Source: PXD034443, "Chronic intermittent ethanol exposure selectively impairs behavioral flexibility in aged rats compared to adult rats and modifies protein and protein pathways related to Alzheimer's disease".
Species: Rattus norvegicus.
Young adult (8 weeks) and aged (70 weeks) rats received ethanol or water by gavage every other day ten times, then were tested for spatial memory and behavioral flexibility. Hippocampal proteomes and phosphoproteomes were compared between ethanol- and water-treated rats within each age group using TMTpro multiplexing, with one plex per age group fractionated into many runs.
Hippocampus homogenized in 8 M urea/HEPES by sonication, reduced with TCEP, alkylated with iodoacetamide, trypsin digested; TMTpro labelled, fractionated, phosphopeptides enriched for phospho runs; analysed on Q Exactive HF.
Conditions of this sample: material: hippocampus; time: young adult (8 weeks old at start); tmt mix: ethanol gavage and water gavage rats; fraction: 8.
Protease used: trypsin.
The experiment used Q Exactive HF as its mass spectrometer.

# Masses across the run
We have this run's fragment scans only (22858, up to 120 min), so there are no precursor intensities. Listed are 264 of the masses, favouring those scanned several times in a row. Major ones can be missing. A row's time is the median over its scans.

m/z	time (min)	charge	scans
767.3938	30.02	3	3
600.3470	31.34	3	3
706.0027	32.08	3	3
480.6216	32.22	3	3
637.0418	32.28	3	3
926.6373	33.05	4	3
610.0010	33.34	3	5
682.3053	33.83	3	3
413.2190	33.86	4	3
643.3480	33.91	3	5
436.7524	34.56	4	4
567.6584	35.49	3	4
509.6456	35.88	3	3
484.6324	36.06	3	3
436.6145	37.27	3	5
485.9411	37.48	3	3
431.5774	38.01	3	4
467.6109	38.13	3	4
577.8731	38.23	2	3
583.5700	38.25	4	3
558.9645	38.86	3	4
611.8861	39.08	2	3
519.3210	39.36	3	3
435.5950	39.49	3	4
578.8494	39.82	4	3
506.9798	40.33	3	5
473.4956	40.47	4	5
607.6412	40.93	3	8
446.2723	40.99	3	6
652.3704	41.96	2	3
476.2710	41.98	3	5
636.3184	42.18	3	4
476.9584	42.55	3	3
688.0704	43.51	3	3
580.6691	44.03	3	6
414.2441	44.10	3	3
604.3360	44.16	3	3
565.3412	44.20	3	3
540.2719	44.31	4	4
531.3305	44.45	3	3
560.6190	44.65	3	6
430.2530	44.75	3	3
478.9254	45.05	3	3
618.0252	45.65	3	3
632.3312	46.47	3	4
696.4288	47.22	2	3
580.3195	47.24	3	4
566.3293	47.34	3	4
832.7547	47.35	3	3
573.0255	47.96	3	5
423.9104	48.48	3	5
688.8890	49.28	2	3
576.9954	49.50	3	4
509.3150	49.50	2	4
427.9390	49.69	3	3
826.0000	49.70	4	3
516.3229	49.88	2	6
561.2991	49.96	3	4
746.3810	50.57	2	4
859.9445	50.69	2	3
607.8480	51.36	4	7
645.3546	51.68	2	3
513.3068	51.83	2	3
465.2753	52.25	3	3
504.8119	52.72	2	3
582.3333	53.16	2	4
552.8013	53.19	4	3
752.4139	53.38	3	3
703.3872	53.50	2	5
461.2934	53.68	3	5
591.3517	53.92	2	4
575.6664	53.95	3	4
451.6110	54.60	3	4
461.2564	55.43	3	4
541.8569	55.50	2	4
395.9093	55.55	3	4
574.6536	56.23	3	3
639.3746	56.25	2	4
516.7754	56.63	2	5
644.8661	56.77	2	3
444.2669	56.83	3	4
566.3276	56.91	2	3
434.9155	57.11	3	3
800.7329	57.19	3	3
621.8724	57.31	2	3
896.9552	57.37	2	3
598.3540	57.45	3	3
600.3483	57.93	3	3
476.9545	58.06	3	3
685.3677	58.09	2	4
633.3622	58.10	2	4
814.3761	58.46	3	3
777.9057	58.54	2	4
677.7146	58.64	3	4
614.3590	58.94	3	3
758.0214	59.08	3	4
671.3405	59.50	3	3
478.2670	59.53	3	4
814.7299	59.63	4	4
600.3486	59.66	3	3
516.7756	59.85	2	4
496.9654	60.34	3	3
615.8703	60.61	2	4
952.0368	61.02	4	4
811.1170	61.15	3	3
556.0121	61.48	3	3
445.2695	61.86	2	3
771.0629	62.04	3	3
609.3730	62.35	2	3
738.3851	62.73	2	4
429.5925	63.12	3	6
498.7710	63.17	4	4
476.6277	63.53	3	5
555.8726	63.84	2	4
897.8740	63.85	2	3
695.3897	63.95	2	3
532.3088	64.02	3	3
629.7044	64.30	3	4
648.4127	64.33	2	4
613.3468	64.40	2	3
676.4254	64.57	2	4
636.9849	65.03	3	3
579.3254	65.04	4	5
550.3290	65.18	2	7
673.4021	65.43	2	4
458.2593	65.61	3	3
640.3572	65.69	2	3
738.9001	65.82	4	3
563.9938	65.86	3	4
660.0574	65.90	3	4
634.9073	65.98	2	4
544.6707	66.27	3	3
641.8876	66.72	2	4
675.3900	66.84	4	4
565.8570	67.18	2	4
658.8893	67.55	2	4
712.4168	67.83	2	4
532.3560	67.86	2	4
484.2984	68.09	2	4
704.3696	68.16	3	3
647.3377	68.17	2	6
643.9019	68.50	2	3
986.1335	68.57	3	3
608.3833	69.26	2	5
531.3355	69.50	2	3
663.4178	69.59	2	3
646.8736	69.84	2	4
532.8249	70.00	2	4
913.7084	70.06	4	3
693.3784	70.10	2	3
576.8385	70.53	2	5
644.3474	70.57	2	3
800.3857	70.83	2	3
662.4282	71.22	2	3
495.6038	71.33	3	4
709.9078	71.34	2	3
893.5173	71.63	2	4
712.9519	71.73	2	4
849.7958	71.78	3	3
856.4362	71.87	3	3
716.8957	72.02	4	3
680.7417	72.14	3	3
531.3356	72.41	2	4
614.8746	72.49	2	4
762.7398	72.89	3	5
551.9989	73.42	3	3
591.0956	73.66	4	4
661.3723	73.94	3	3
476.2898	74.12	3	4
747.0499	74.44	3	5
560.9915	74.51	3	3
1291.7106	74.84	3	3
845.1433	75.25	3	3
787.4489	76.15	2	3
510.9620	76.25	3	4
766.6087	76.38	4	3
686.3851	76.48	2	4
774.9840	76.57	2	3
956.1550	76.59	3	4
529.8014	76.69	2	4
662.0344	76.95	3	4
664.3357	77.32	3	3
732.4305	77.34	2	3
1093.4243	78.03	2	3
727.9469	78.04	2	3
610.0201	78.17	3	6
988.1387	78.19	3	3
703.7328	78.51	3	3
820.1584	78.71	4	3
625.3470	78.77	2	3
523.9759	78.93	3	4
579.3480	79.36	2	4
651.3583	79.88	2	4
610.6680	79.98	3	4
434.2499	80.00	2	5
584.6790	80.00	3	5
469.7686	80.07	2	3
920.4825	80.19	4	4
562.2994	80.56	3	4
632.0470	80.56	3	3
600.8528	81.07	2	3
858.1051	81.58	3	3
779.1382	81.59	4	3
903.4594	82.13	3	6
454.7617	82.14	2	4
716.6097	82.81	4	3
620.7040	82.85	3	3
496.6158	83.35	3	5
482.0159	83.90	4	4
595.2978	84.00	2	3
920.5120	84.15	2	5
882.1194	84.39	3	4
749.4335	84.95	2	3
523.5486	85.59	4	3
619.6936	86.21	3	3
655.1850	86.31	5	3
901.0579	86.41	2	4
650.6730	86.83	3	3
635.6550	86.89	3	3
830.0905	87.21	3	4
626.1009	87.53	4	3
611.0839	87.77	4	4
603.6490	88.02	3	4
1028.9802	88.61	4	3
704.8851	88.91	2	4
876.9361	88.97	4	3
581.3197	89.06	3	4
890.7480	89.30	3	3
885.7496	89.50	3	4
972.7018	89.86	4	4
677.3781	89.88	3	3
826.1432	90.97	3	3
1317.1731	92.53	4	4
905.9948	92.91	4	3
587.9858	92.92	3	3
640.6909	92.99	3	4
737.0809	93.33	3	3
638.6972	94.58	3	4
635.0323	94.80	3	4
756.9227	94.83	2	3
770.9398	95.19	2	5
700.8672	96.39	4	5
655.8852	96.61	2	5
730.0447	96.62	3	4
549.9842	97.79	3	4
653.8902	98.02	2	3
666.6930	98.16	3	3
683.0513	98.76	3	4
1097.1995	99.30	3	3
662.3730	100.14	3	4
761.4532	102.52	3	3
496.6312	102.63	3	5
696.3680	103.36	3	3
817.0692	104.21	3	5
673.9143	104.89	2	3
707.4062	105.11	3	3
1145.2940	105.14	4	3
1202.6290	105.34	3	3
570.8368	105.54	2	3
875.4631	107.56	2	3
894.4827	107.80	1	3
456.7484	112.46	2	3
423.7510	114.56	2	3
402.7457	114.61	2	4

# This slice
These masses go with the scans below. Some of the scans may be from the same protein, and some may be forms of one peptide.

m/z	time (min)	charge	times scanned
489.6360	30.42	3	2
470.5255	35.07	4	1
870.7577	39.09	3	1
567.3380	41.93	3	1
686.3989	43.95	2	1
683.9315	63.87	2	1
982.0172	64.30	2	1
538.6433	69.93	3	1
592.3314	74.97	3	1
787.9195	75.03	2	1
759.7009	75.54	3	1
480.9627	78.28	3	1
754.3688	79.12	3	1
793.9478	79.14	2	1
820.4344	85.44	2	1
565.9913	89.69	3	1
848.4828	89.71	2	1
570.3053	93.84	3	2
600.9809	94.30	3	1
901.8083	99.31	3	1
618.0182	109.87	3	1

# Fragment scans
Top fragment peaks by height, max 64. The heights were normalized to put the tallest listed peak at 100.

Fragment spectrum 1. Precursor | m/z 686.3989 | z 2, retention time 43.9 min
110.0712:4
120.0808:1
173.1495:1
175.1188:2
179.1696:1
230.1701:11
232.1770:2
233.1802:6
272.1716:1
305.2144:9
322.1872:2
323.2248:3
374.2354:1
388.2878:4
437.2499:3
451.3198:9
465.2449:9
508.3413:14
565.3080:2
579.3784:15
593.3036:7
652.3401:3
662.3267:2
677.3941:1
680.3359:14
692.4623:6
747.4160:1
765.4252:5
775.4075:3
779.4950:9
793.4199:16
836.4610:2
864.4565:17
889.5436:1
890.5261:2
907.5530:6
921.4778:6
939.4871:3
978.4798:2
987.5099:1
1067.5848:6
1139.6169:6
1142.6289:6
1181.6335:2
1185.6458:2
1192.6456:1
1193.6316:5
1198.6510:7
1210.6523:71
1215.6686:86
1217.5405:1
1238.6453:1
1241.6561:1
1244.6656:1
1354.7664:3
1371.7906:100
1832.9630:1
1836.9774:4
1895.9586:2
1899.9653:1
Annotation:
305.2144	tag ion
437.2499	a1
451.3198	y1
465.2449	b1
508.3413	y2
565.3080	a2
579.3784	y3
593.3036	b2
652.3401	a3
662.3267	b3-H2O
677.3941	precursor-H2O++
680.3359	b3
692.4623	y4
765.4252	a4
775.4075	b4-H2O
779.4950	y5
793.4199	b4
836.4610	a5
864.4565	b5
889.5436	y6-H2O
890.5261	y6-NH3
907.5530	y6
921.4778	b6
1371.7906	precursor
Sequence: [TMTpro]-C[Carbamidomethyl]QSLAGK[TMTpro], almost certain
From: Dihydropteridine reductase (Qdpr, P11348)

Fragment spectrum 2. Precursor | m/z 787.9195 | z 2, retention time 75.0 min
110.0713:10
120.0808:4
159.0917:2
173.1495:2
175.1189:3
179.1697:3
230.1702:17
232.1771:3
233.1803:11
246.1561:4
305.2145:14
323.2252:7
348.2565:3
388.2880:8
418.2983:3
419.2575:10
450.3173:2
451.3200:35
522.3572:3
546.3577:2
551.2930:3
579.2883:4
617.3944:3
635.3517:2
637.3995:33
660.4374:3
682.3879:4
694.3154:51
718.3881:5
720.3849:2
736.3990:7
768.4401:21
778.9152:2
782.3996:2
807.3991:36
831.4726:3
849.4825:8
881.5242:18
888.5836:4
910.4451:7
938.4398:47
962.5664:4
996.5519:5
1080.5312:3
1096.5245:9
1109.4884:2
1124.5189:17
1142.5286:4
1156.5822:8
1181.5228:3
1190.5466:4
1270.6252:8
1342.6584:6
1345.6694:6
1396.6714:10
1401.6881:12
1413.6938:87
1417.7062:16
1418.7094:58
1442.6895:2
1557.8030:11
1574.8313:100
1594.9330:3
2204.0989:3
Annotation:
159.0917	immonium W
305.2145	tag ion
419.2575	b1
451.3200	y1
551.2930	a2
579.2883	b2
637.3995	y2
694.3154	b3
768.4401	y3
778.9152	precursor-H2O++
807.3991	b4
881.5242	y4
910.4451	a5
938.4398	b5
996.5519	y5
1096.5245	a6
1124.5189	b6
1156.5822	y6
1574.8313	precursor
Sequence: [TMTpro]-NC[Carbamidomethyl]DLMWK[TMTpro], almost certain
From: Dihydropteridine reductase (Qdpr, P11348)
Looks chimeric with: [TMTpro]-GC[Carbamidomethyl]ITIIGGGDTATC[Carbamidomethyl]C[Carbamidomethyl]AK[TMTpro] [z=3] - y2 522.3572, b3 635.3517, y3 682.3879, b4 736.3990, b5 849.4825, b6 962.5664

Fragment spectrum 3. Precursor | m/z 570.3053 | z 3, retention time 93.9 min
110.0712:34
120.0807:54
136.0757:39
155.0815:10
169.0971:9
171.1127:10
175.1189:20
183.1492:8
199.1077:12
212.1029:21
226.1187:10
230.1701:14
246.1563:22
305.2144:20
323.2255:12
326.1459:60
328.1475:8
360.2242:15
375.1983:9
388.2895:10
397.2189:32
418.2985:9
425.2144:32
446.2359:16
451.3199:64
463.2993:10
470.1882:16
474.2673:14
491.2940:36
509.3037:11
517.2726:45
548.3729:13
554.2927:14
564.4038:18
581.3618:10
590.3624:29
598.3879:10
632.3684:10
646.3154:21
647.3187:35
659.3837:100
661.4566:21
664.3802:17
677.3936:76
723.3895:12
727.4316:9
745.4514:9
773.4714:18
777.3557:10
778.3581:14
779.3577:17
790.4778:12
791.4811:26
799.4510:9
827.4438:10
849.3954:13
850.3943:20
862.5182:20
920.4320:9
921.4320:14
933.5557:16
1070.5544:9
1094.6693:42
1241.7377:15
Annotation:
175.1189	y1
246.1563	y2
305.2144	tag ion
375.1983	y3
446.2359	y4
463.2993	a1
491.2940	b1
517.2726	y5
590.3624	b2
646.3154	y6
659.3837	b3-H2O
677.3936	b3
777.3557	y7
790.4778	b4
Sequence: [TMTpro]-WVSLAAMEAAEAR, almost certain
From: ubiquitinyl hydrolase 1 (Otulin, B0BMY6)

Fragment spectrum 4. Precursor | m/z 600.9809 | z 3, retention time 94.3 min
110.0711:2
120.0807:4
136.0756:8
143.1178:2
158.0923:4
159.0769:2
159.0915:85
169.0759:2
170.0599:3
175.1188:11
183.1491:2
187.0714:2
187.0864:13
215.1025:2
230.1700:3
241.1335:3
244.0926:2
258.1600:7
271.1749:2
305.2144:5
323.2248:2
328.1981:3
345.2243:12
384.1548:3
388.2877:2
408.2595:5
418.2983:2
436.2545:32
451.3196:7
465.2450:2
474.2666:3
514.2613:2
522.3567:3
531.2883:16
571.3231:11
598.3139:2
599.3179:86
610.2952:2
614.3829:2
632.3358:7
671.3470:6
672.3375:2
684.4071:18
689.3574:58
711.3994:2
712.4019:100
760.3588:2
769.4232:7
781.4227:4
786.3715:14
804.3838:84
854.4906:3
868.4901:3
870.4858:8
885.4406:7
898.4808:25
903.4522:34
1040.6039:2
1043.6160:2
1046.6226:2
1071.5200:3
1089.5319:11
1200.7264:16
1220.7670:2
Annotation:
136.0756	immonium Y
158.0923	y1-NH3
159.0769	int(GT)
159.0915	immonium W
175.1188	y1
187.0714	int(GE)
215.1025	int(VD)
244.0926	int(GEG)
271.1749	y2-NH3
305.2144	tag ion
328.1981	y3-NH3
345.2243	y3
408.2595	a1
436.2545	b1
474.2666	y4
514.2613	y5-NH3
531.2883	y5
571.3231	a2
599.3179	b2
632.3358	y6
671.3470	y7-H2O
672.3375	y7-NH3
684.4071	a3
689.3574	y7
712.4019	b3
786.3715	y8-H2O
804.3838	y8
870.4858	a4
885.4406	y9-H2O
898.4808	b4
903.4522	y9
1071.5200	y10-H2O
1089.5319	y10
Sequence: [TMTpro]-MYIWVDGTGEGLR, almost certain
From: Glutamine synthetase (Glul, P09606)

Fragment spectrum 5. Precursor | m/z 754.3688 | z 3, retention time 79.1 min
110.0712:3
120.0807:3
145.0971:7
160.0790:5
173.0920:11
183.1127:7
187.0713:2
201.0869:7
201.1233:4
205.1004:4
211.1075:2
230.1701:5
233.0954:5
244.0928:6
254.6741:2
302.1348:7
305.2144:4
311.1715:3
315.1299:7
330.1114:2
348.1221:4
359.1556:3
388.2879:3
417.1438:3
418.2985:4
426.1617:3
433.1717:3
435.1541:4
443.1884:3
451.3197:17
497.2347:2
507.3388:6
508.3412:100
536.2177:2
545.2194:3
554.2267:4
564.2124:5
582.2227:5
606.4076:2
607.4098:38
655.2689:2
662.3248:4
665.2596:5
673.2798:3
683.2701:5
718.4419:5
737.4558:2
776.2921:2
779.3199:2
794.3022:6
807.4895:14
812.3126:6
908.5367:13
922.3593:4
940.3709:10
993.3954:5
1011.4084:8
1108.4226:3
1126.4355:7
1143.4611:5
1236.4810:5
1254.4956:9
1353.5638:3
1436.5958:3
Annotation:
120.0807	immonium F
145.0971	int(TA-CO)
173.0920	int(TA)
183.1127	int(VT-H2O)
187.0713	int(AD)
201.0869	int(AE)
201.1233	int(VT)
205.1004	a2
233.0954	b2
244.0928	int(DQ)
254.6741	y2++
302.1348	int(TAE)
305.2144	tag ion
315.1299	int(QAD)
330.1114	b3-H2O
348.1221	b3
359.1556	int(TEQ)
417.1438	b4-H2O
435.1541	b4
443.1884	int(QADQ)
451.3197	y1
508.3412	y2
554.2267	a5
564.2124	b5-H2O
582.2227	b5
607.4098	y3
665.2596	b6-H2O
683.2701	b6
718.4419	y4-H2O
794.3022	b7-H2O
807.4895	y5
812.3126	b7
908.5367	y6
922.3593	b8-H2O
940.3709	b8
993.3954	b9-H2O
1011.4084	b9
1108.4226	b10-H2O
1126.4355	b10
1236.4810	b11-H2O
1254.4956	b11
1353.5638	b12
1436.5958	b13-H2O
Sequence: MTDSFTEQADQVTAEVGK[TMTpro], almost certain
From: Dihydropteridine reductase (Qdpr, P11348)

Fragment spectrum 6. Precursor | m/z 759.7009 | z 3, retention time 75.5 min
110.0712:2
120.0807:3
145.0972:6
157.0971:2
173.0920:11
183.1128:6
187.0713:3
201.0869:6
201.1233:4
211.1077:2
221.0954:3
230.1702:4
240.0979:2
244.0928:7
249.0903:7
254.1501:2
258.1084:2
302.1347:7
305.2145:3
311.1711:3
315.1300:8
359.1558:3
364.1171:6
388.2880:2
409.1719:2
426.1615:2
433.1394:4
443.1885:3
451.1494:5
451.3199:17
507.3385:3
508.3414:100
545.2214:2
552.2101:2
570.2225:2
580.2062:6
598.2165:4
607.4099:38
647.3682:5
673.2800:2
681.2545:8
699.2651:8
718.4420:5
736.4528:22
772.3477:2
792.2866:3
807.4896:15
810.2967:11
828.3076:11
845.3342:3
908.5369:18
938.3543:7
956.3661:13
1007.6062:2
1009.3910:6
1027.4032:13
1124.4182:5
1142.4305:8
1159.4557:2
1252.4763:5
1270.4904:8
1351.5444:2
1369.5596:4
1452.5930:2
Compared with scan 5, the neutral mass is about 16.00 Da heavier. Shared peaks include that scan's y1, y2, y3, y5 and y6. Shifted by that mass: that scan's b2 to 249.0903, b3 to 364.1171, b4 to 451.1494, b5 to 598.2165, b6 to 699.2651.
Annotation:
120.0807	immonium F
145.0972	int(TA-CO)
157.0971	int(VG)
173.0920	int(TA)
183.1128	int(VT-H2O)
187.0713	int(AD)
201.0869	int(AE)
201.1233	int(VT)
221.0954	a2
240.0979	int(EQ-H2O)
244.0928	int(DQ)
249.0903	b2
258.1084	int(EQ)
302.1347	int(TAE)
305.2145	tag ion
315.1300	int(QAD)
359.1558	int(TEQ)
364.1171	b3
433.1394	b4-H2O
443.1885	int(QADQ)
451.1494	b4
451.3199	y1
508.3414	y2
570.2225	a5
580.2062	b5-H2O
598.2165	b5
607.4099	y3
681.2545	b6-H2O
699.2651	b6
718.4420	y4-H2O
736.4528	y4
807.4896	y5
810.2967	b7-H2O
828.3076	b7
908.5369	y6
938.3543	b8-H2O
956.3661	b8
1007.6062	y7
1009.3910	b9-H2O
1027.4032	b9
1124.4182	b10-H2O
1142.4305	b10
1252.4763	b11-H2O
1270.4904	b11
1351.5444	b12-H2O
1369.5596	b12
1452.5930	b13-H2O
Sequence: M[Oxidation]TDSFTEQADQVTAEVGK[TMTpro], almost certain
From: Dihydropteridine reductase (Qdpr, P11348)

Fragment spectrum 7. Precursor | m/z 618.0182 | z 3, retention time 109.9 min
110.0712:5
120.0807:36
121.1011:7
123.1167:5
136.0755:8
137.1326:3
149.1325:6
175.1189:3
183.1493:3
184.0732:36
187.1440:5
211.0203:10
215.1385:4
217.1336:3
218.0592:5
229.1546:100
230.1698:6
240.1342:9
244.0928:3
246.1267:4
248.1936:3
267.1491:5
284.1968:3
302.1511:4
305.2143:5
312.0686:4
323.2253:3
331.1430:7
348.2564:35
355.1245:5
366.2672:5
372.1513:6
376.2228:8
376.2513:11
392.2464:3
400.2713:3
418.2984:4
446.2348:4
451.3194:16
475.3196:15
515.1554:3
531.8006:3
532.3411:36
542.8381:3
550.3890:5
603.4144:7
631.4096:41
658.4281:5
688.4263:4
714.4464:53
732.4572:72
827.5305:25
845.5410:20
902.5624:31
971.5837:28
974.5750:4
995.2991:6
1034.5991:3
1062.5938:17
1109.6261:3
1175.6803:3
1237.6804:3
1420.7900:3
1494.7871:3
Annotation:
120.0807	immonium F
187.1440	int(TI-CO)
215.1385	int(TI)
218.0592	int(GC[Carbamidomethyl])
229.1546	y2
284.1968	int(ILG)
302.1511	int(LGM)
305.2143	tag ion
331.1430	int(IGC[Carbamidomethyl])
348.2564	a1
376.2228	y3
376.2513	b1
475.3196	b2
532.3411	b3
603.4144	a4
631.4096	b4
714.4464	b5-H2O
732.4572	b5
827.5305	b6-H2O
845.5410	b6
902.5624	b7
1034.5991	a8
1062.5938	b8
1175.6803	b9
Sequence: [TMTpro]-AVGVTIGC[Carbamidomethyl]ILGMFPL, almost certain
From: Transmembrane protein 65 (Tmem65, A0ABK0KZ79)

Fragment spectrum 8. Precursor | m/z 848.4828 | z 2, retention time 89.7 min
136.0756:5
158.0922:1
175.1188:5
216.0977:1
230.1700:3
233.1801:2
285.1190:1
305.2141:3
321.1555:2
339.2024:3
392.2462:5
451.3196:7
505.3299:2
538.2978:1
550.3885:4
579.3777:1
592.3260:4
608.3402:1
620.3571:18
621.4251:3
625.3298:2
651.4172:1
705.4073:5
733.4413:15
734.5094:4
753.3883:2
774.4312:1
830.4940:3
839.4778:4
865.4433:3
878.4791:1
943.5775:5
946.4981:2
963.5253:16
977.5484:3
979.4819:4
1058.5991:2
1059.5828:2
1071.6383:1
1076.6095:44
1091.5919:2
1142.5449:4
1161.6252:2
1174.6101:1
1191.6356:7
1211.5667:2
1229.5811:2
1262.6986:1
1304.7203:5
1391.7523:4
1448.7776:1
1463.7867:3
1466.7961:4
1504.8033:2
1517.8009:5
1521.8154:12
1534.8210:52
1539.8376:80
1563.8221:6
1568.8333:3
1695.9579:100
Annotation:
136.0756	immonium Y
158.0922	y1-NH3
175.1188	y1
305.2141	tag ion
321.1555	y2-NH3
339.2024	int(PIQ)
392.2462	b1
505.3299	b2
538.2978	y4
620.3571	b3
625.3298	y5
733.4413	b4
753.3883	y6
830.4940	b5
839.4778	precursor-H2O++
943.5775	b6
946.4981	y8-NH3
963.5253	y8
1058.5991	y9-H2O
1059.5828	y9-NH3
1071.6383	b7
1076.6095	y9
1174.6101	y10-NH3
1191.6356	y10
1304.7203	y11
1695.9579	precursor
Sequence: [TMTpro]-SIDLPIQSSLYR, almost certain
From: Heat shock 70 kDa protein 4L (Hspa4l, F7F2F3)

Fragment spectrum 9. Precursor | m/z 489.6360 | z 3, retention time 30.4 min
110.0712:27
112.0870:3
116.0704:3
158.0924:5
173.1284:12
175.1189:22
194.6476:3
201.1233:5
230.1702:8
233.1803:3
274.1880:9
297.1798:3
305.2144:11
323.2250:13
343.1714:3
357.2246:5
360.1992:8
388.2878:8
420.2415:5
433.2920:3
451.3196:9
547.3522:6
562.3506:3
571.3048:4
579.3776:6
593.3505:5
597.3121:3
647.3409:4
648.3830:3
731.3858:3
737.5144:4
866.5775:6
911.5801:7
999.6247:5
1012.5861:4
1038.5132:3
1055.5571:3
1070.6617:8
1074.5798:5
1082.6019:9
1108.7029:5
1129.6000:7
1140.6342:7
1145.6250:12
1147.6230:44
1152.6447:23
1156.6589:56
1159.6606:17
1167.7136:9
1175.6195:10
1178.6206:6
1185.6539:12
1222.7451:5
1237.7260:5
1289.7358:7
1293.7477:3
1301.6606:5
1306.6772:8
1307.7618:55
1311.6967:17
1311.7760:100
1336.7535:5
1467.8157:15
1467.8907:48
Annotation:
112.0870	immonium R-NH3
158.0924	y1-NH3
175.1189	y1
305.2144	tag ion
343.1714	y3-NH3
360.1992	y3
433.2920	b2++
737.5144	b1
Sequence: [TMTpro]-K[TMTpro]QIENAR, highly likely
From: C-1-tetrahydrofolate synthase, cytoplasmic (Mthfd1, P27653)

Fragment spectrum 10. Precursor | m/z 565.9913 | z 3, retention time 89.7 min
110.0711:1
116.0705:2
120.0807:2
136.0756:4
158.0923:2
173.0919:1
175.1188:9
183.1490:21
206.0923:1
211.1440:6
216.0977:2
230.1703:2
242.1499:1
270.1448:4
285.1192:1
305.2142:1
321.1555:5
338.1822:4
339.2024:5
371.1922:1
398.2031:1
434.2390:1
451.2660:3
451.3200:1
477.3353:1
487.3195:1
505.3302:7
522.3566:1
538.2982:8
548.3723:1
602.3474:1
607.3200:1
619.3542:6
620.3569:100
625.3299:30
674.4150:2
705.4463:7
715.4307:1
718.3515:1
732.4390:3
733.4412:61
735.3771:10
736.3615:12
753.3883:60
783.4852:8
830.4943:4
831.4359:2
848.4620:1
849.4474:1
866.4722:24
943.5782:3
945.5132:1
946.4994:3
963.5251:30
The same neutral mass as scan 8, at another charge and at about the same time. Shared peaks include that scan's b4, b5, b6, y1, y4, y5, y6 and y8.
Annotation:
136.0756	immonium Y
158.0923	y1-NH3
175.1188	y1
183.1490	int(LP-CO)
211.1440	int(LP)
216.0977	int(QS)
242.1499	int(IQ)
305.2142	tag ion
321.1555	y2-NH3
338.1822	y2
339.2024	int(PIQ)
434.2390	y3-NH3
451.2660	y3
477.3353	a2
487.3195	b2-H2O
505.3302	b2
538.2982	y4
602.3474	b3-H2O
607.3200	y5-H2O
620.3569	b3
625.3299	y5
705.4463	a4
715.4307	b4-H2O
733.4412	b4
735.3771	y6-H2O
736.3615	y6-NH3
753.3883	y6
830.4943	b5
848.4620	y7-H2O
849.4474	y7-NH3
866.4722	y7
943.5782	b6
945.5132	y8-H2O
946.4994	y8-NH3
963.5251	y8
Sequence: [TMTpro]-SIDLPIQSSLYR, almost certain
From: Heat shock 70 kDa protein 4L (Hspa4l, F7F2F3)

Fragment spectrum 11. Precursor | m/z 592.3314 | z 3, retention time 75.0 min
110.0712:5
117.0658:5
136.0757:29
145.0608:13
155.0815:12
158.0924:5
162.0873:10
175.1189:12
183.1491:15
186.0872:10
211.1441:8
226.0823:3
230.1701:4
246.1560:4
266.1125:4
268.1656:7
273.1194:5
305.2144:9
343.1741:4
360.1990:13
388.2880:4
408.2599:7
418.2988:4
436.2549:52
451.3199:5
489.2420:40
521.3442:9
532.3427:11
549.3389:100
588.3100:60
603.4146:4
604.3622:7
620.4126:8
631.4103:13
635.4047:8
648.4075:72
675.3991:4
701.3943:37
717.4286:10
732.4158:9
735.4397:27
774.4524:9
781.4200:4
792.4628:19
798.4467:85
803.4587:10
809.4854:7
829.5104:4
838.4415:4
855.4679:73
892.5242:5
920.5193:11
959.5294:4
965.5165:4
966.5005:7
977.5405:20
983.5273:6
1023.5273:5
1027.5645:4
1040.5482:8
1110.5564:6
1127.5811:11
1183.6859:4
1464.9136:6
Annotation:
117.0658	int(SG-CO)
145.0608	int(SG)
155.0815	int(GP)
158.0924	y1-NH3
175.1189	y1
183.1491	int(PL-CO)
186.0872	int(GQ)
211.1441	int(PL)
246.1560	y2
268.1656	int(GPL)
273.1194	int(SGQ)
305.2144	tag ion
343.1741	y3-NH3
360.1990	y3
408.2599	a1
436.2549	b1
489.2420	y4
521.3442	a2
549.3389	b2
588.3100	y5
620.4126	a3
648.4075	b3
701.3943	y6
717.4286	b4-H2O
735.4397	b4
774.4524	b5-H2O
781.4200	y7-NH3
792.4628	b5
798.4467	y7
838.4415	y8-NH3
855.4679	y8
892.5242	a6
920.5193	b6
959.5294	b7-H2O
965.5165	y9-H2O
966.5005	y9-NH3
977.5405	b7
983.5273	y9
1023.5273	y10-NH3
1040.5482	y10
1110.5564	y11-NH3
1127.5811	y11
Sequence: [TMTpro]-MLVSGQGPLVENAR, almost certain
From: Haloacid dehalogenase like hydrolase domain containing 5 (Hdhd5, D3ZQB6)

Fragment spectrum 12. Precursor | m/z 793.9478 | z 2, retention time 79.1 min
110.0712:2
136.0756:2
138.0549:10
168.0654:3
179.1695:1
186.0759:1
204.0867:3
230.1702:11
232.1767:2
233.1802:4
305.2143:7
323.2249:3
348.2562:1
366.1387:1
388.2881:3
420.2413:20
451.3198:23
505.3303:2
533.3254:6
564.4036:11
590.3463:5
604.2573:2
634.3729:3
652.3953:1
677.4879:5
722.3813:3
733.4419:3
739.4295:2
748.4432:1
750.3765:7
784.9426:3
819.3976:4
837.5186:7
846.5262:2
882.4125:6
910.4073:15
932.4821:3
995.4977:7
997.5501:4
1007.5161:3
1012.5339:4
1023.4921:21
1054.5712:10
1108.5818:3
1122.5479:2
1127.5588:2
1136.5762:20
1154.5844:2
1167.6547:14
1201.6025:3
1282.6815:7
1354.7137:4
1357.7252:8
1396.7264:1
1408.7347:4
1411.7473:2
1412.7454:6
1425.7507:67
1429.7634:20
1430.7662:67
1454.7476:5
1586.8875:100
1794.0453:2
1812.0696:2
Annotation:
305.2143	tag ion
420.2413	b1
451.3198	y1
505.3303	a2
533.3254	b2
564.4036	y2
590.3463	b3
677.4879	y3
722.3813	a4
750.3765	b4
784.9426	precursor-H2O++
837.5186	y4
882.4125	a5
910.4073	b5
995.4977	a6
997.5501	y5
1023.4921	b6
1054.5712	y6
1108.5818	a7
1136.5762	b7
1167.6547	y7
1586.8875	precursor
Sequence: [TMTpro]-DLGC[Carbamidomethyl]C[Carbamidomethyl]LLK[TMTpro], almost certain
From: Sphingomyelin phosphodiesterase 2 (Smpd2, Q9ET64)

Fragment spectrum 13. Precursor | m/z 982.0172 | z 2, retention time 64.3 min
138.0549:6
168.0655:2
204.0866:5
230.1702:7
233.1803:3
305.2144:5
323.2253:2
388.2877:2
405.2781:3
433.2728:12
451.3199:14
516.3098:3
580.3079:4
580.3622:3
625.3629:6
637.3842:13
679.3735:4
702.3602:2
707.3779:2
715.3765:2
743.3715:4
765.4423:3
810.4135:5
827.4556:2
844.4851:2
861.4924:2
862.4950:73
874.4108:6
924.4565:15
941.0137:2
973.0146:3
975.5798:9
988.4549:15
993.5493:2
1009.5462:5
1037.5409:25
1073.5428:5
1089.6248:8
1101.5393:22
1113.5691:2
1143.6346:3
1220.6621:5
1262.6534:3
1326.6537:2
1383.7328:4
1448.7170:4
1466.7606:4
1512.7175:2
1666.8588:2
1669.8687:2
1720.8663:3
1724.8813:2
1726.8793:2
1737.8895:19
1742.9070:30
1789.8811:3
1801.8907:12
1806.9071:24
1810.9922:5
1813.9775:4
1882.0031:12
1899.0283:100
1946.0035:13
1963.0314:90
Annotation:
305.2144	tag ion
405.2781	a1
433.2728	b1
451.3199	y1
516.3098	b2-CH4SO
580.3079	b2
580.3622	y2
637.3842	y3
679.3735	b3-CH4SO
715.3765	a3
743.3715	b3
765.4423	y4
810.4135	b4-CH4SO
844.4851	y5-H2O
862.4950	y5
874.4108	b4
924.4565	b5-CH4SO
973.0146	precursor-H2O++
975.5798	y6
988.4549	b5
1037.5409	b6-CH4SO
1073.5428	a6
1089.6248	y7
1101.5393	b6
1220.6621	y8
1262.6534	b8-CH4SO
1326.6537	b8
1383.7328	y9
1448.7170	b10-CH4SO
1466.7606	y10-CH4SO
1512.7175	b10
1963.0314	precursor
Sequence: [TMTpro]-QM[Oxidation]YMNLPQGEK[TMTpro], almost certain
From: Glutamine synthetase (Glul, P09606)

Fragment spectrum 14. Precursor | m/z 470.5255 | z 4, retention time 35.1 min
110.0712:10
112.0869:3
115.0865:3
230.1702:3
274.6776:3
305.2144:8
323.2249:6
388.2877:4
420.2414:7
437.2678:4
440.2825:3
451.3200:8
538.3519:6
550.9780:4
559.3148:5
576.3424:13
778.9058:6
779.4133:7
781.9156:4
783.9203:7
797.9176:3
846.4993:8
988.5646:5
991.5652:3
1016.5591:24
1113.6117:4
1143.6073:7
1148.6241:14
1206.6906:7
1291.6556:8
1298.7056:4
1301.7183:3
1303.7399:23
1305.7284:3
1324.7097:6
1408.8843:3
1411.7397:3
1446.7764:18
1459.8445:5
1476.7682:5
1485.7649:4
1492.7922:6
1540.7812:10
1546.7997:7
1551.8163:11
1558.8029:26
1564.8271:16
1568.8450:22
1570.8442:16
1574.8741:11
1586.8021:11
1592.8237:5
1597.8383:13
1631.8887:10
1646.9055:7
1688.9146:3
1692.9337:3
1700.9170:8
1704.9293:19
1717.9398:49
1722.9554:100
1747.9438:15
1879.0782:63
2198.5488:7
Annotation:
112.0869	immonium R-NH3
305.2144	tag ion
420.2414	b1
451.3200	y1
538.3519	y2
559.3148	b2-NH3
576.3424	b2
846.4993	y5
1016.5591	b6-NH3
1113.6117	b7-NH3
1206.6906	y8
1303.7399	y9
1324.7097	b9-NH3
1411.7397	b10-NH3
1459.8445	y10
1879.0782	precursor
Sequence: [TMTpro]-DRPGFRPPNSK[TMTpro], almost certain
From: Trinucleotide repeat containing adaptor 6B (Tnrc6b, A0A0G2K6R0)

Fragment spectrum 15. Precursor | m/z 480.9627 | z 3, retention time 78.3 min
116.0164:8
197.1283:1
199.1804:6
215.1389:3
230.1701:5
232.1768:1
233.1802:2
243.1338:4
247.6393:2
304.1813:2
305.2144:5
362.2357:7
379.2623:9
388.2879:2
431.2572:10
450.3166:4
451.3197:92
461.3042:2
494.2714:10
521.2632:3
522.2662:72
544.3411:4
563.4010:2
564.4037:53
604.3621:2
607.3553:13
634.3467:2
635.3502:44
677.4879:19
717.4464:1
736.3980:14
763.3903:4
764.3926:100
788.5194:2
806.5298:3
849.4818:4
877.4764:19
Annotation:
215.1389	int(LE-CO)
243.1338	int(LE)
305.2144	tag ion
362.2357	b1
451.3197	y1
494.2714	a2
522.2662	b2
564.4037	y2
607.3553	a3
635.3502	b3
677.4879	y3
736.3980	a4
764.3926	b4
788.5194	y4-H2O
806.5298	y4
849.4818	a5
877.4764	b5
Sequence: [TMTpro]-GC[Carbamidomethyl]LELIK[TMTpro], almost certain
From: C-1-tetrahydrofolate synthase, cytoplasmic (Mthfd1, P27653)

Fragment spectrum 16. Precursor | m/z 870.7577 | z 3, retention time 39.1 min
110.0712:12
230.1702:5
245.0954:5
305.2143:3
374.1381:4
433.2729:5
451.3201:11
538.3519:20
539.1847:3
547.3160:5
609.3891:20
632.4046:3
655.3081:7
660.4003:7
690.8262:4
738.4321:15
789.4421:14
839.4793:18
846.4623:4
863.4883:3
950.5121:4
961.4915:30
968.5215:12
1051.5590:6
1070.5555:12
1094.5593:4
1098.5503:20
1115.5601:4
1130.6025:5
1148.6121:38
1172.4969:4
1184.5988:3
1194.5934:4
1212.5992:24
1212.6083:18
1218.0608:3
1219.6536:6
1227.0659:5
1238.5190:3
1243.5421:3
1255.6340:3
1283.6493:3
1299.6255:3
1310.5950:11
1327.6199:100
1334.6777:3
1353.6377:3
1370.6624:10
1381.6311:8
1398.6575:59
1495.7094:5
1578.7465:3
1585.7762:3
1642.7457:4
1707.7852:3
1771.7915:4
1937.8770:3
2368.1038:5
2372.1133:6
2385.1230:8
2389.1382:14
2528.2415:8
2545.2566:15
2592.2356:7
Annotation:
110.0712	immonium H
245.0954	int(PM[Oxidation])
305.2143	tag ion
374.1381	int(PM[Oxidation]E)
433.2729	b1
451.3201	y1
538.3519	y2
547.3160	b2
609.3891	y3
632.4046	a3
655.3081	b9-H2O++
660.4003	b3
690.8262	b10-H2O++
738.4321	y4
789.4421	b4
839.4793	y5
846.4623	b5
950.5121	y6-H2O
961.4915	b6
968.5215	y6
1051.5590	y7-CH4SO
1070.5555	a7
1098.5503	b7
1115.5601	y7
1148.6121	y8-CH4SO
1184.5988	a8
1194.5934	b8-H2O
1212.5992	b8
1212.6083	y8
1219.6536	y9-CH4SO
1283.6493	y9
1299.6255	a9
1310.5950	b9-NH3
1327.6199	b9
1334.6777	y10-CH4SO
1370.6624	a10
1381.6311	b10-NH3
1398.6575	b10
1495.7094	b11
1578.7465	b12-CH4SO
1585.7762	y12-CH4SO
1642.7457	b12
1707.7852	b13-CH4SO
1771.7915	b13
1937.8770	b15-CH4SO
Sequence: [TMTpro]-QNLEGDHNDAPM[Oxidation]ETEASK[TMTpro], almost certain
From: Heat shock 70 kDa protein 4L (Hspa4l, F7F2F3)

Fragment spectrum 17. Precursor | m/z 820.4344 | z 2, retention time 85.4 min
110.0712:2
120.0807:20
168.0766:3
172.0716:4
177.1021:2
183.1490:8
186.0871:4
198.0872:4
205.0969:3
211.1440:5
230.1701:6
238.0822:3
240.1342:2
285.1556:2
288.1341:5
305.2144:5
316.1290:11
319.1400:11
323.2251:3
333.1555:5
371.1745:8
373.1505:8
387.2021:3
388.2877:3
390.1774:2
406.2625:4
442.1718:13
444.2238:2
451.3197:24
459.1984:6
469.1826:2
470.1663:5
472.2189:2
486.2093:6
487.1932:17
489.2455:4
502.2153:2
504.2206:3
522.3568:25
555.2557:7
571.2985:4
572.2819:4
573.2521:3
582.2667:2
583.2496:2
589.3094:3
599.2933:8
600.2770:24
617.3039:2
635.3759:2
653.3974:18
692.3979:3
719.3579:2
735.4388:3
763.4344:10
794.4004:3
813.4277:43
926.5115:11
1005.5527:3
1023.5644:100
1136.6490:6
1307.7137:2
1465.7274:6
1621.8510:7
Annotation:
120.0807	immonium F
168.0766	b2-H2O
172.0716	int(GN)
177.1021	int(GF-CO)
183.1490	int(LP-CO)
186.0871	b2
205.0969	int(GF)
211.1440	int(LP)
285.1556	int(GNL)
305.2144	tag ion
316.1290	b3-NH3
319.1400	int(FGN)
333.1555	b3
371.1745	int(PIC[Carbamidomethyl])
373.1505	b4-NH3
390.1774	b4
451.3197	y1
486.2093	b5-H2O
487.1932	b5-NH3
502.2153	int(PIC[Carbamidomethyl]M)
504.2206	b5
522.3568	y2
573.2521	int(PIC[Carbamidomethyl]MA)
589.3094	a6
599.2933	b6-H2O
600.2770	b6-NH3
617.3039	b6
653.3974	y3
813.4277	y4
926.5115	y5
1023.5644	y6
1136.6490	y7
1307.7137	y9
Sequence: QGFGNLPIC[Carbamidomethyl]MAK[TMTpro], almost certain
From: C-1-tetrahydrofolate synthase, cytoplasmic (Mthfd1, P27653)

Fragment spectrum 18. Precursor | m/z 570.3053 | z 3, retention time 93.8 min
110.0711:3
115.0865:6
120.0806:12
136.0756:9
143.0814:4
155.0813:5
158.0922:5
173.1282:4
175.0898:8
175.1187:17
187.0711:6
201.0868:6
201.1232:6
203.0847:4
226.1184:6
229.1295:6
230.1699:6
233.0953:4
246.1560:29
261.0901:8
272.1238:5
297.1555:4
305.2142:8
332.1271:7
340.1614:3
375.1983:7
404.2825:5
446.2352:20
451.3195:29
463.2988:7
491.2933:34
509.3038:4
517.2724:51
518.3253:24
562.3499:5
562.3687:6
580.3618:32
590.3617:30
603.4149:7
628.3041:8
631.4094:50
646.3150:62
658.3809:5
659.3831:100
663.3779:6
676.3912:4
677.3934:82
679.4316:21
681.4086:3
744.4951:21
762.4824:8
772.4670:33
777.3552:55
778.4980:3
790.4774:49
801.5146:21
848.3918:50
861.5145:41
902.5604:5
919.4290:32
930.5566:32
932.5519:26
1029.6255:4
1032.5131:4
Same precursor as scan 3 and at about the same time. The peaks in common include that scan's b4, y1, y2, y3, y4, y5, y6 and y7.
Annotation:
115.0865	int(AA-CO)
143.0814	int(AA)
158.0922	y1-NH3
173.1282	int(SL-CO)
175.0898	int(AM-CO)
175.1187	y1
201.0868	int(EA)
201.1232	int(SL)
203.0847	int(AM)
229.1295	y2-NH3
233.0953	int(ME-CO)
246.1560	y2
261.0901	int(ME)
272.1238	int(EAA)
305.2142	tag ion
332.1271	int(AME)
375.1983	y3
446.2352	y4
463.2988	a1
491.2933	b1
517.2724	y5
562.3687	a2
590.3617	b2
628.3041	y6-H2O
646.3150	y6
659.3831	b3-H2O
677.3934	b3
762.4824	a4
772.4670	b4-H2O
777.3552	y7
790.4774	b4
848.3918	y8
861.5145	b5
919.4290	y9
932.5519	b6
1032.5131	y10
Sequence: [TMTpro]-WVSLAAMEAAEAR, almost certain
From: ubiquitinyl hydrolase 1 (Otulin, B0BMY6)

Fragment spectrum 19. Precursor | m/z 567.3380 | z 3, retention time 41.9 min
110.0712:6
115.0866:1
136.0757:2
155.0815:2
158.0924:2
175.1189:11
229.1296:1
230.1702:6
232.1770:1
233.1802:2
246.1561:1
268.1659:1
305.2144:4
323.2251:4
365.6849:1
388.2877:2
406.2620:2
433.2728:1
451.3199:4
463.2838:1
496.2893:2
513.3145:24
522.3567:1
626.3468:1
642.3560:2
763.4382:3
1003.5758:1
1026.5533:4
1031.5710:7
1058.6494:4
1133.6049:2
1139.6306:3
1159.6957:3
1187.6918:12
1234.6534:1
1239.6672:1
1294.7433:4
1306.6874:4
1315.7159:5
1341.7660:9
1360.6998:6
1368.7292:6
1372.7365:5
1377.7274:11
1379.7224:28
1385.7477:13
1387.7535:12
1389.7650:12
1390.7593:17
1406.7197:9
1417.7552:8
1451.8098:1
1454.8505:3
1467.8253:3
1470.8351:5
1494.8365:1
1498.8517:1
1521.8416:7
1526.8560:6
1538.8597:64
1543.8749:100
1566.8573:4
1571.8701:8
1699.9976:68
Annotation:
136.0757	immonium Y
158.0924	y1-NH3
175.1189	y1
229.1296	y2-NH3
246.1561	y2
305.2144	tag ion
406.2620	b1
463.2838	b2
496.2893	y5-NH3
513.3145	y5
626.3468	b3
642.3560	y6
1058.6494	b4
1159.6957	a5
1187.6918	b5
1294.7433	y9
1341.7660	b7
1454.8505	b8
1699.9976	precursor
Sequence: [TMTpro]-TGYK[TMTpro]EPGIAR, almost certain
From: Slit homolog 1 protein (Slit1, O88279)

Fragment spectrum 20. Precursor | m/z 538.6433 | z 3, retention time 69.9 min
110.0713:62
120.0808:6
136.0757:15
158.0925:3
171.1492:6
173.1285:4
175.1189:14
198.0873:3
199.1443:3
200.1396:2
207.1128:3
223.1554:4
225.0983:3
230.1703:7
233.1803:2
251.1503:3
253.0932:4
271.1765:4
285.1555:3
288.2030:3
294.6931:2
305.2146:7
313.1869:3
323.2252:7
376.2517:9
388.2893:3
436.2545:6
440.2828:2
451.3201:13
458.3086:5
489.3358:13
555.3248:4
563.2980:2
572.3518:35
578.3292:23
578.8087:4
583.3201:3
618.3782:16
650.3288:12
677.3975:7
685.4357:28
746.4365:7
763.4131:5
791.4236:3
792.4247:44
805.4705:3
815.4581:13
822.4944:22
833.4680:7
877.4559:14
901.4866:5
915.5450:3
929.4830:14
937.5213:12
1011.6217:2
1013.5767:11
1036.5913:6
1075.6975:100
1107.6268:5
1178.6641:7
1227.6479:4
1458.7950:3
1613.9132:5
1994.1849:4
Annotation:
110.0713	immonium H
158.0925	y1-NH3
175.1189	y1
223.1554	int(HI-CO)
225.0983	int(DH-CO)
251.1503	int(HI)
253.0932	int(DH)
271.1765	y2-NH3
285.1555	int(NAV)
288.2030	y2
305.2146	tag ion
436.2545	b1
458.3086	y4
555.3248	y5-NH3
572.3518	y5
578.3292	b3
578.8087	b8++
677.3975	b4
685.4357	y6
792.4247	b5
805.4705	y7-NH3
822.4944	y7
901.4866	a6
929.4830	b6
937.5213	y8
1036.5913	y9
1107.6268	y10
1178.6641	y11
1227.6479	b9
1613.9132	precursor
Sequence: [TMTpro]-MAAVDHINAVLR, almost certain
From: IQ motif containing GTPase activating protein 2 (Iqgap2, A0A8I6AM38)

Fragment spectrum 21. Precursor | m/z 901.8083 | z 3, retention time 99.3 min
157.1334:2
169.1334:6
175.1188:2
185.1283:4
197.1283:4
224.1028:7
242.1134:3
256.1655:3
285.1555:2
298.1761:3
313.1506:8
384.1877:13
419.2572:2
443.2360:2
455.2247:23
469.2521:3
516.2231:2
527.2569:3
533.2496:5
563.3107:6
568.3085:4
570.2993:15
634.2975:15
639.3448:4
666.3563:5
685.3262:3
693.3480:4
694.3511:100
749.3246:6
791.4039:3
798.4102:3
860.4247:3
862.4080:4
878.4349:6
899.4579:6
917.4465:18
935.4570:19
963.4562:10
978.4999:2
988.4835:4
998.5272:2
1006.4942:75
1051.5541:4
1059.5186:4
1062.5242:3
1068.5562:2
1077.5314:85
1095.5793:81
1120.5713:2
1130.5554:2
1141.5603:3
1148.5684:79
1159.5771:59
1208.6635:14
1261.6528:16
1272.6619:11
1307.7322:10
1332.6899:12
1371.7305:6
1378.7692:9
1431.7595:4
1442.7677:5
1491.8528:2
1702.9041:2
Annotation:
157.1334	int(AI-CO)
169.1334	int(PV-CO)
175.1188	y1
185.1283	int(AI)
197.1283	int(PV)
224.1028	int(PSG-H2O)
242.1134	int(PSG)
256.1655	int(AAI)
298.1761	int(PVT)
313.1506	int(PSGA)
384.1877	int(PSGAA)
419.2572	b1
455.2247	int(PSGAAA)
469.2521	y4-CH4SO
516.2231	y4-NH3
533.2496	y4
563.3107	b3
570.2993	y5-CH4SO
634.2975	y5
666.3563	a4
685.3262	y6-CH4SO
694.3511	b4
749.3246	y6
791.4039	b5
798.4102	y7-CH4SO
860.4247	b6-H2O
862.4080	y7
878.4349	b6
899.4579	y8-CH4SO
917.4465	b7-H2O
935.4570	b7
963.4562	y8
978.4999	a8
988.4835	b8-H2O
998.5272	y9-CH4SO
1006.4942	b8
1059.5186	b9-H2O
1062.5242	y9
1077.5314	b9
1095.5793	y10-CH4SO
1120.5713	a10
1130.5554	b10-H2O
1141.5603	y10-H2O
1148.5684	b10
1159.5771	y10
1208.6635	y11-CH4SO
1261.6528	b11
1272.6619	y11
1307.7322	y12-CH4SO
1332.6899	b12
1371.7305	y12
1378.7692	y13-CH4SO
1431.7595	b13
1442.7677	y13
1491.8528	y14-CH4SO
Sequence: [TMTpro]-NSGMPSGAAAIAVLPVTLDTPM[Oxidation]NR, almost certain
From: Dihydropteridine reductase (Qdpr, P11348)

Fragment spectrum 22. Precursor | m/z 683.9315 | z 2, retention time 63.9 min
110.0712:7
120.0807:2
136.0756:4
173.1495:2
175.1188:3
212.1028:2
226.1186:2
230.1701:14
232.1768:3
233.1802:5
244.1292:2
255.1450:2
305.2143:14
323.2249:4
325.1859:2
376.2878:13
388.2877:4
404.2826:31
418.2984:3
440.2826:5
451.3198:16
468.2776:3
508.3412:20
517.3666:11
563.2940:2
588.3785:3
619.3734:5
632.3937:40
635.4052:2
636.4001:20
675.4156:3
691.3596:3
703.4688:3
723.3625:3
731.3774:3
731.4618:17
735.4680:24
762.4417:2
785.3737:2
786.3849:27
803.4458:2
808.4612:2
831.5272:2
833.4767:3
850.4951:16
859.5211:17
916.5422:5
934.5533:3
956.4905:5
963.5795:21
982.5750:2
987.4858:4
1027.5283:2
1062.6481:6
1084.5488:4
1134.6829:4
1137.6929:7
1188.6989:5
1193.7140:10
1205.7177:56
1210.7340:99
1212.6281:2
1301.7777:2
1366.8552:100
Annotation:
305.2143	tag ion
376.2878	a1
404.2826	b1
451.3198	y1
508.3412	y2
517.3666	b2
619.3734	y3-NH3
632.3937	b3
636.4001	y3
675.4156	precursor-NH3++
703.4688	a4
731.4618	b4
735.4680	y4
831.5272	a5
850.4951	y5
859.5211	b5
916.5422	b6
963.5795	y6
1366.8552	precursor
Sequence: [TMTpro]-VIDVQGK[TMTpro], almost certain
From: Sorting nexin 25 (Snx25, A0A8I5ZS17)

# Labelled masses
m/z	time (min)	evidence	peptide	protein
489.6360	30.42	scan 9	[TMTpro]-K[TMTpro]QIENAR	Mthfd1
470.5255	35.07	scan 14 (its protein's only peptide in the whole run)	[TMTpro]-DRPGFRPPNSK[TMTpro]	Tnrc6b (rests on one peptide)
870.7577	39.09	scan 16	[TMTpro]-QNLEGDHNDAPM[Oxidation]ETEASK[TMTpro]	Hspa4l
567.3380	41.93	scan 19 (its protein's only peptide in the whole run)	[TMTpro]-TGYK[TMTpro]EPGIAR	Slit1 (rests on one peptide)
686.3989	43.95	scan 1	[TMTpro]-C[Carbamidomethyl]QSLAGK[TMTpro]	Qdpr
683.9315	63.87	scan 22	[TMTpro]-VIDVQGK[TMTpro]	Snx25
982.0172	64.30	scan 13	[TMTpro]-QM[Oxidation]YMNLPQGEK[TMTpro]	Glul
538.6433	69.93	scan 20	[TMTpro]-MAAVDHINAVLR	Iqgap2
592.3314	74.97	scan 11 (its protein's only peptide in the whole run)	[TMTpro]-MLVSGQGPLVENAR	Hdhd5 (rests on one peptide)
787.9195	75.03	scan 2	[TMTpro]-NC[Carbamidomethyl]DLMWK[TMTpro]	Qdpr
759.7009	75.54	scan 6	M[Oxidation]TDSFTEQADQVTAEVGK[TMTpro]	Qdpr
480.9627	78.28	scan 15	[TMTpro]-GC[Carbamidomethyl]LELIK[TMTpro]	Mthfd1
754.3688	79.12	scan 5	MTDSFTEQADQVTAEVGK[TMTpro]	Qdpr
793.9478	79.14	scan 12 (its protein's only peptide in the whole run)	[TMTpro]-DLGC[Carbamidomethyl]C[Carbamidomethyl]LLK[TMTpro]	Smpd2 (rests on one peptide)
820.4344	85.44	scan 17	QGFGNLPIC[Carbamidomethyl]MAK[TMTpro]	Mthfd1
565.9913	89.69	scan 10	[TMTpro]-SIDLPIQSSLYR	Hspa4l
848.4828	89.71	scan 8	[TMTpro]-SIDLPIQSSLYR	Hspa4l
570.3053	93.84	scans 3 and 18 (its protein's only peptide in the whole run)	[TMTpro]-WVSLAAMEAAEAR	Otulin (rests on one peptide)
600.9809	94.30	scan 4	[TMTpro]-MYIWVDGTGEGLR	Glul
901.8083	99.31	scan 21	[TMTpro]-NSGMPSGAAAIAVLPVTLDTPM[Oxidation]NR	Qdpr
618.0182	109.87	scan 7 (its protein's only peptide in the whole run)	[TMTpro]-AVGVTIGC[Carbamidomethyl]ILGMFPL	Tmem65 (rests on one peptide)

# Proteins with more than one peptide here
- Scans 1, 2, 5, 6 and 21: 4 peptides of Dihydropteridine reductase (Qdpr, P11348). These scans cover residues 53-70, 100-106 and 158-188 of its 241 residues.
- Scans 4 and 13: 2 peptides of Glutamine synthetase (Glul, P09606). These scans cover residues 15-25 and 29-41 of its 373 residues.
- Scans 8, 10 and 16: 2 peptides of Heat shock 70 kDa protein 4L (Hspa4l, F7F2F3). These scans cover residues 680-697 and 758-769 of its 1017 residues.
- Scans 9, 15 and 17: 3 peptides of C-1-tetrahydrofolate synthase, cytoplasmic (Mthfd1, P27653). These scans cover residues 151-157, 740-746 and 855-866 of its 935 residues.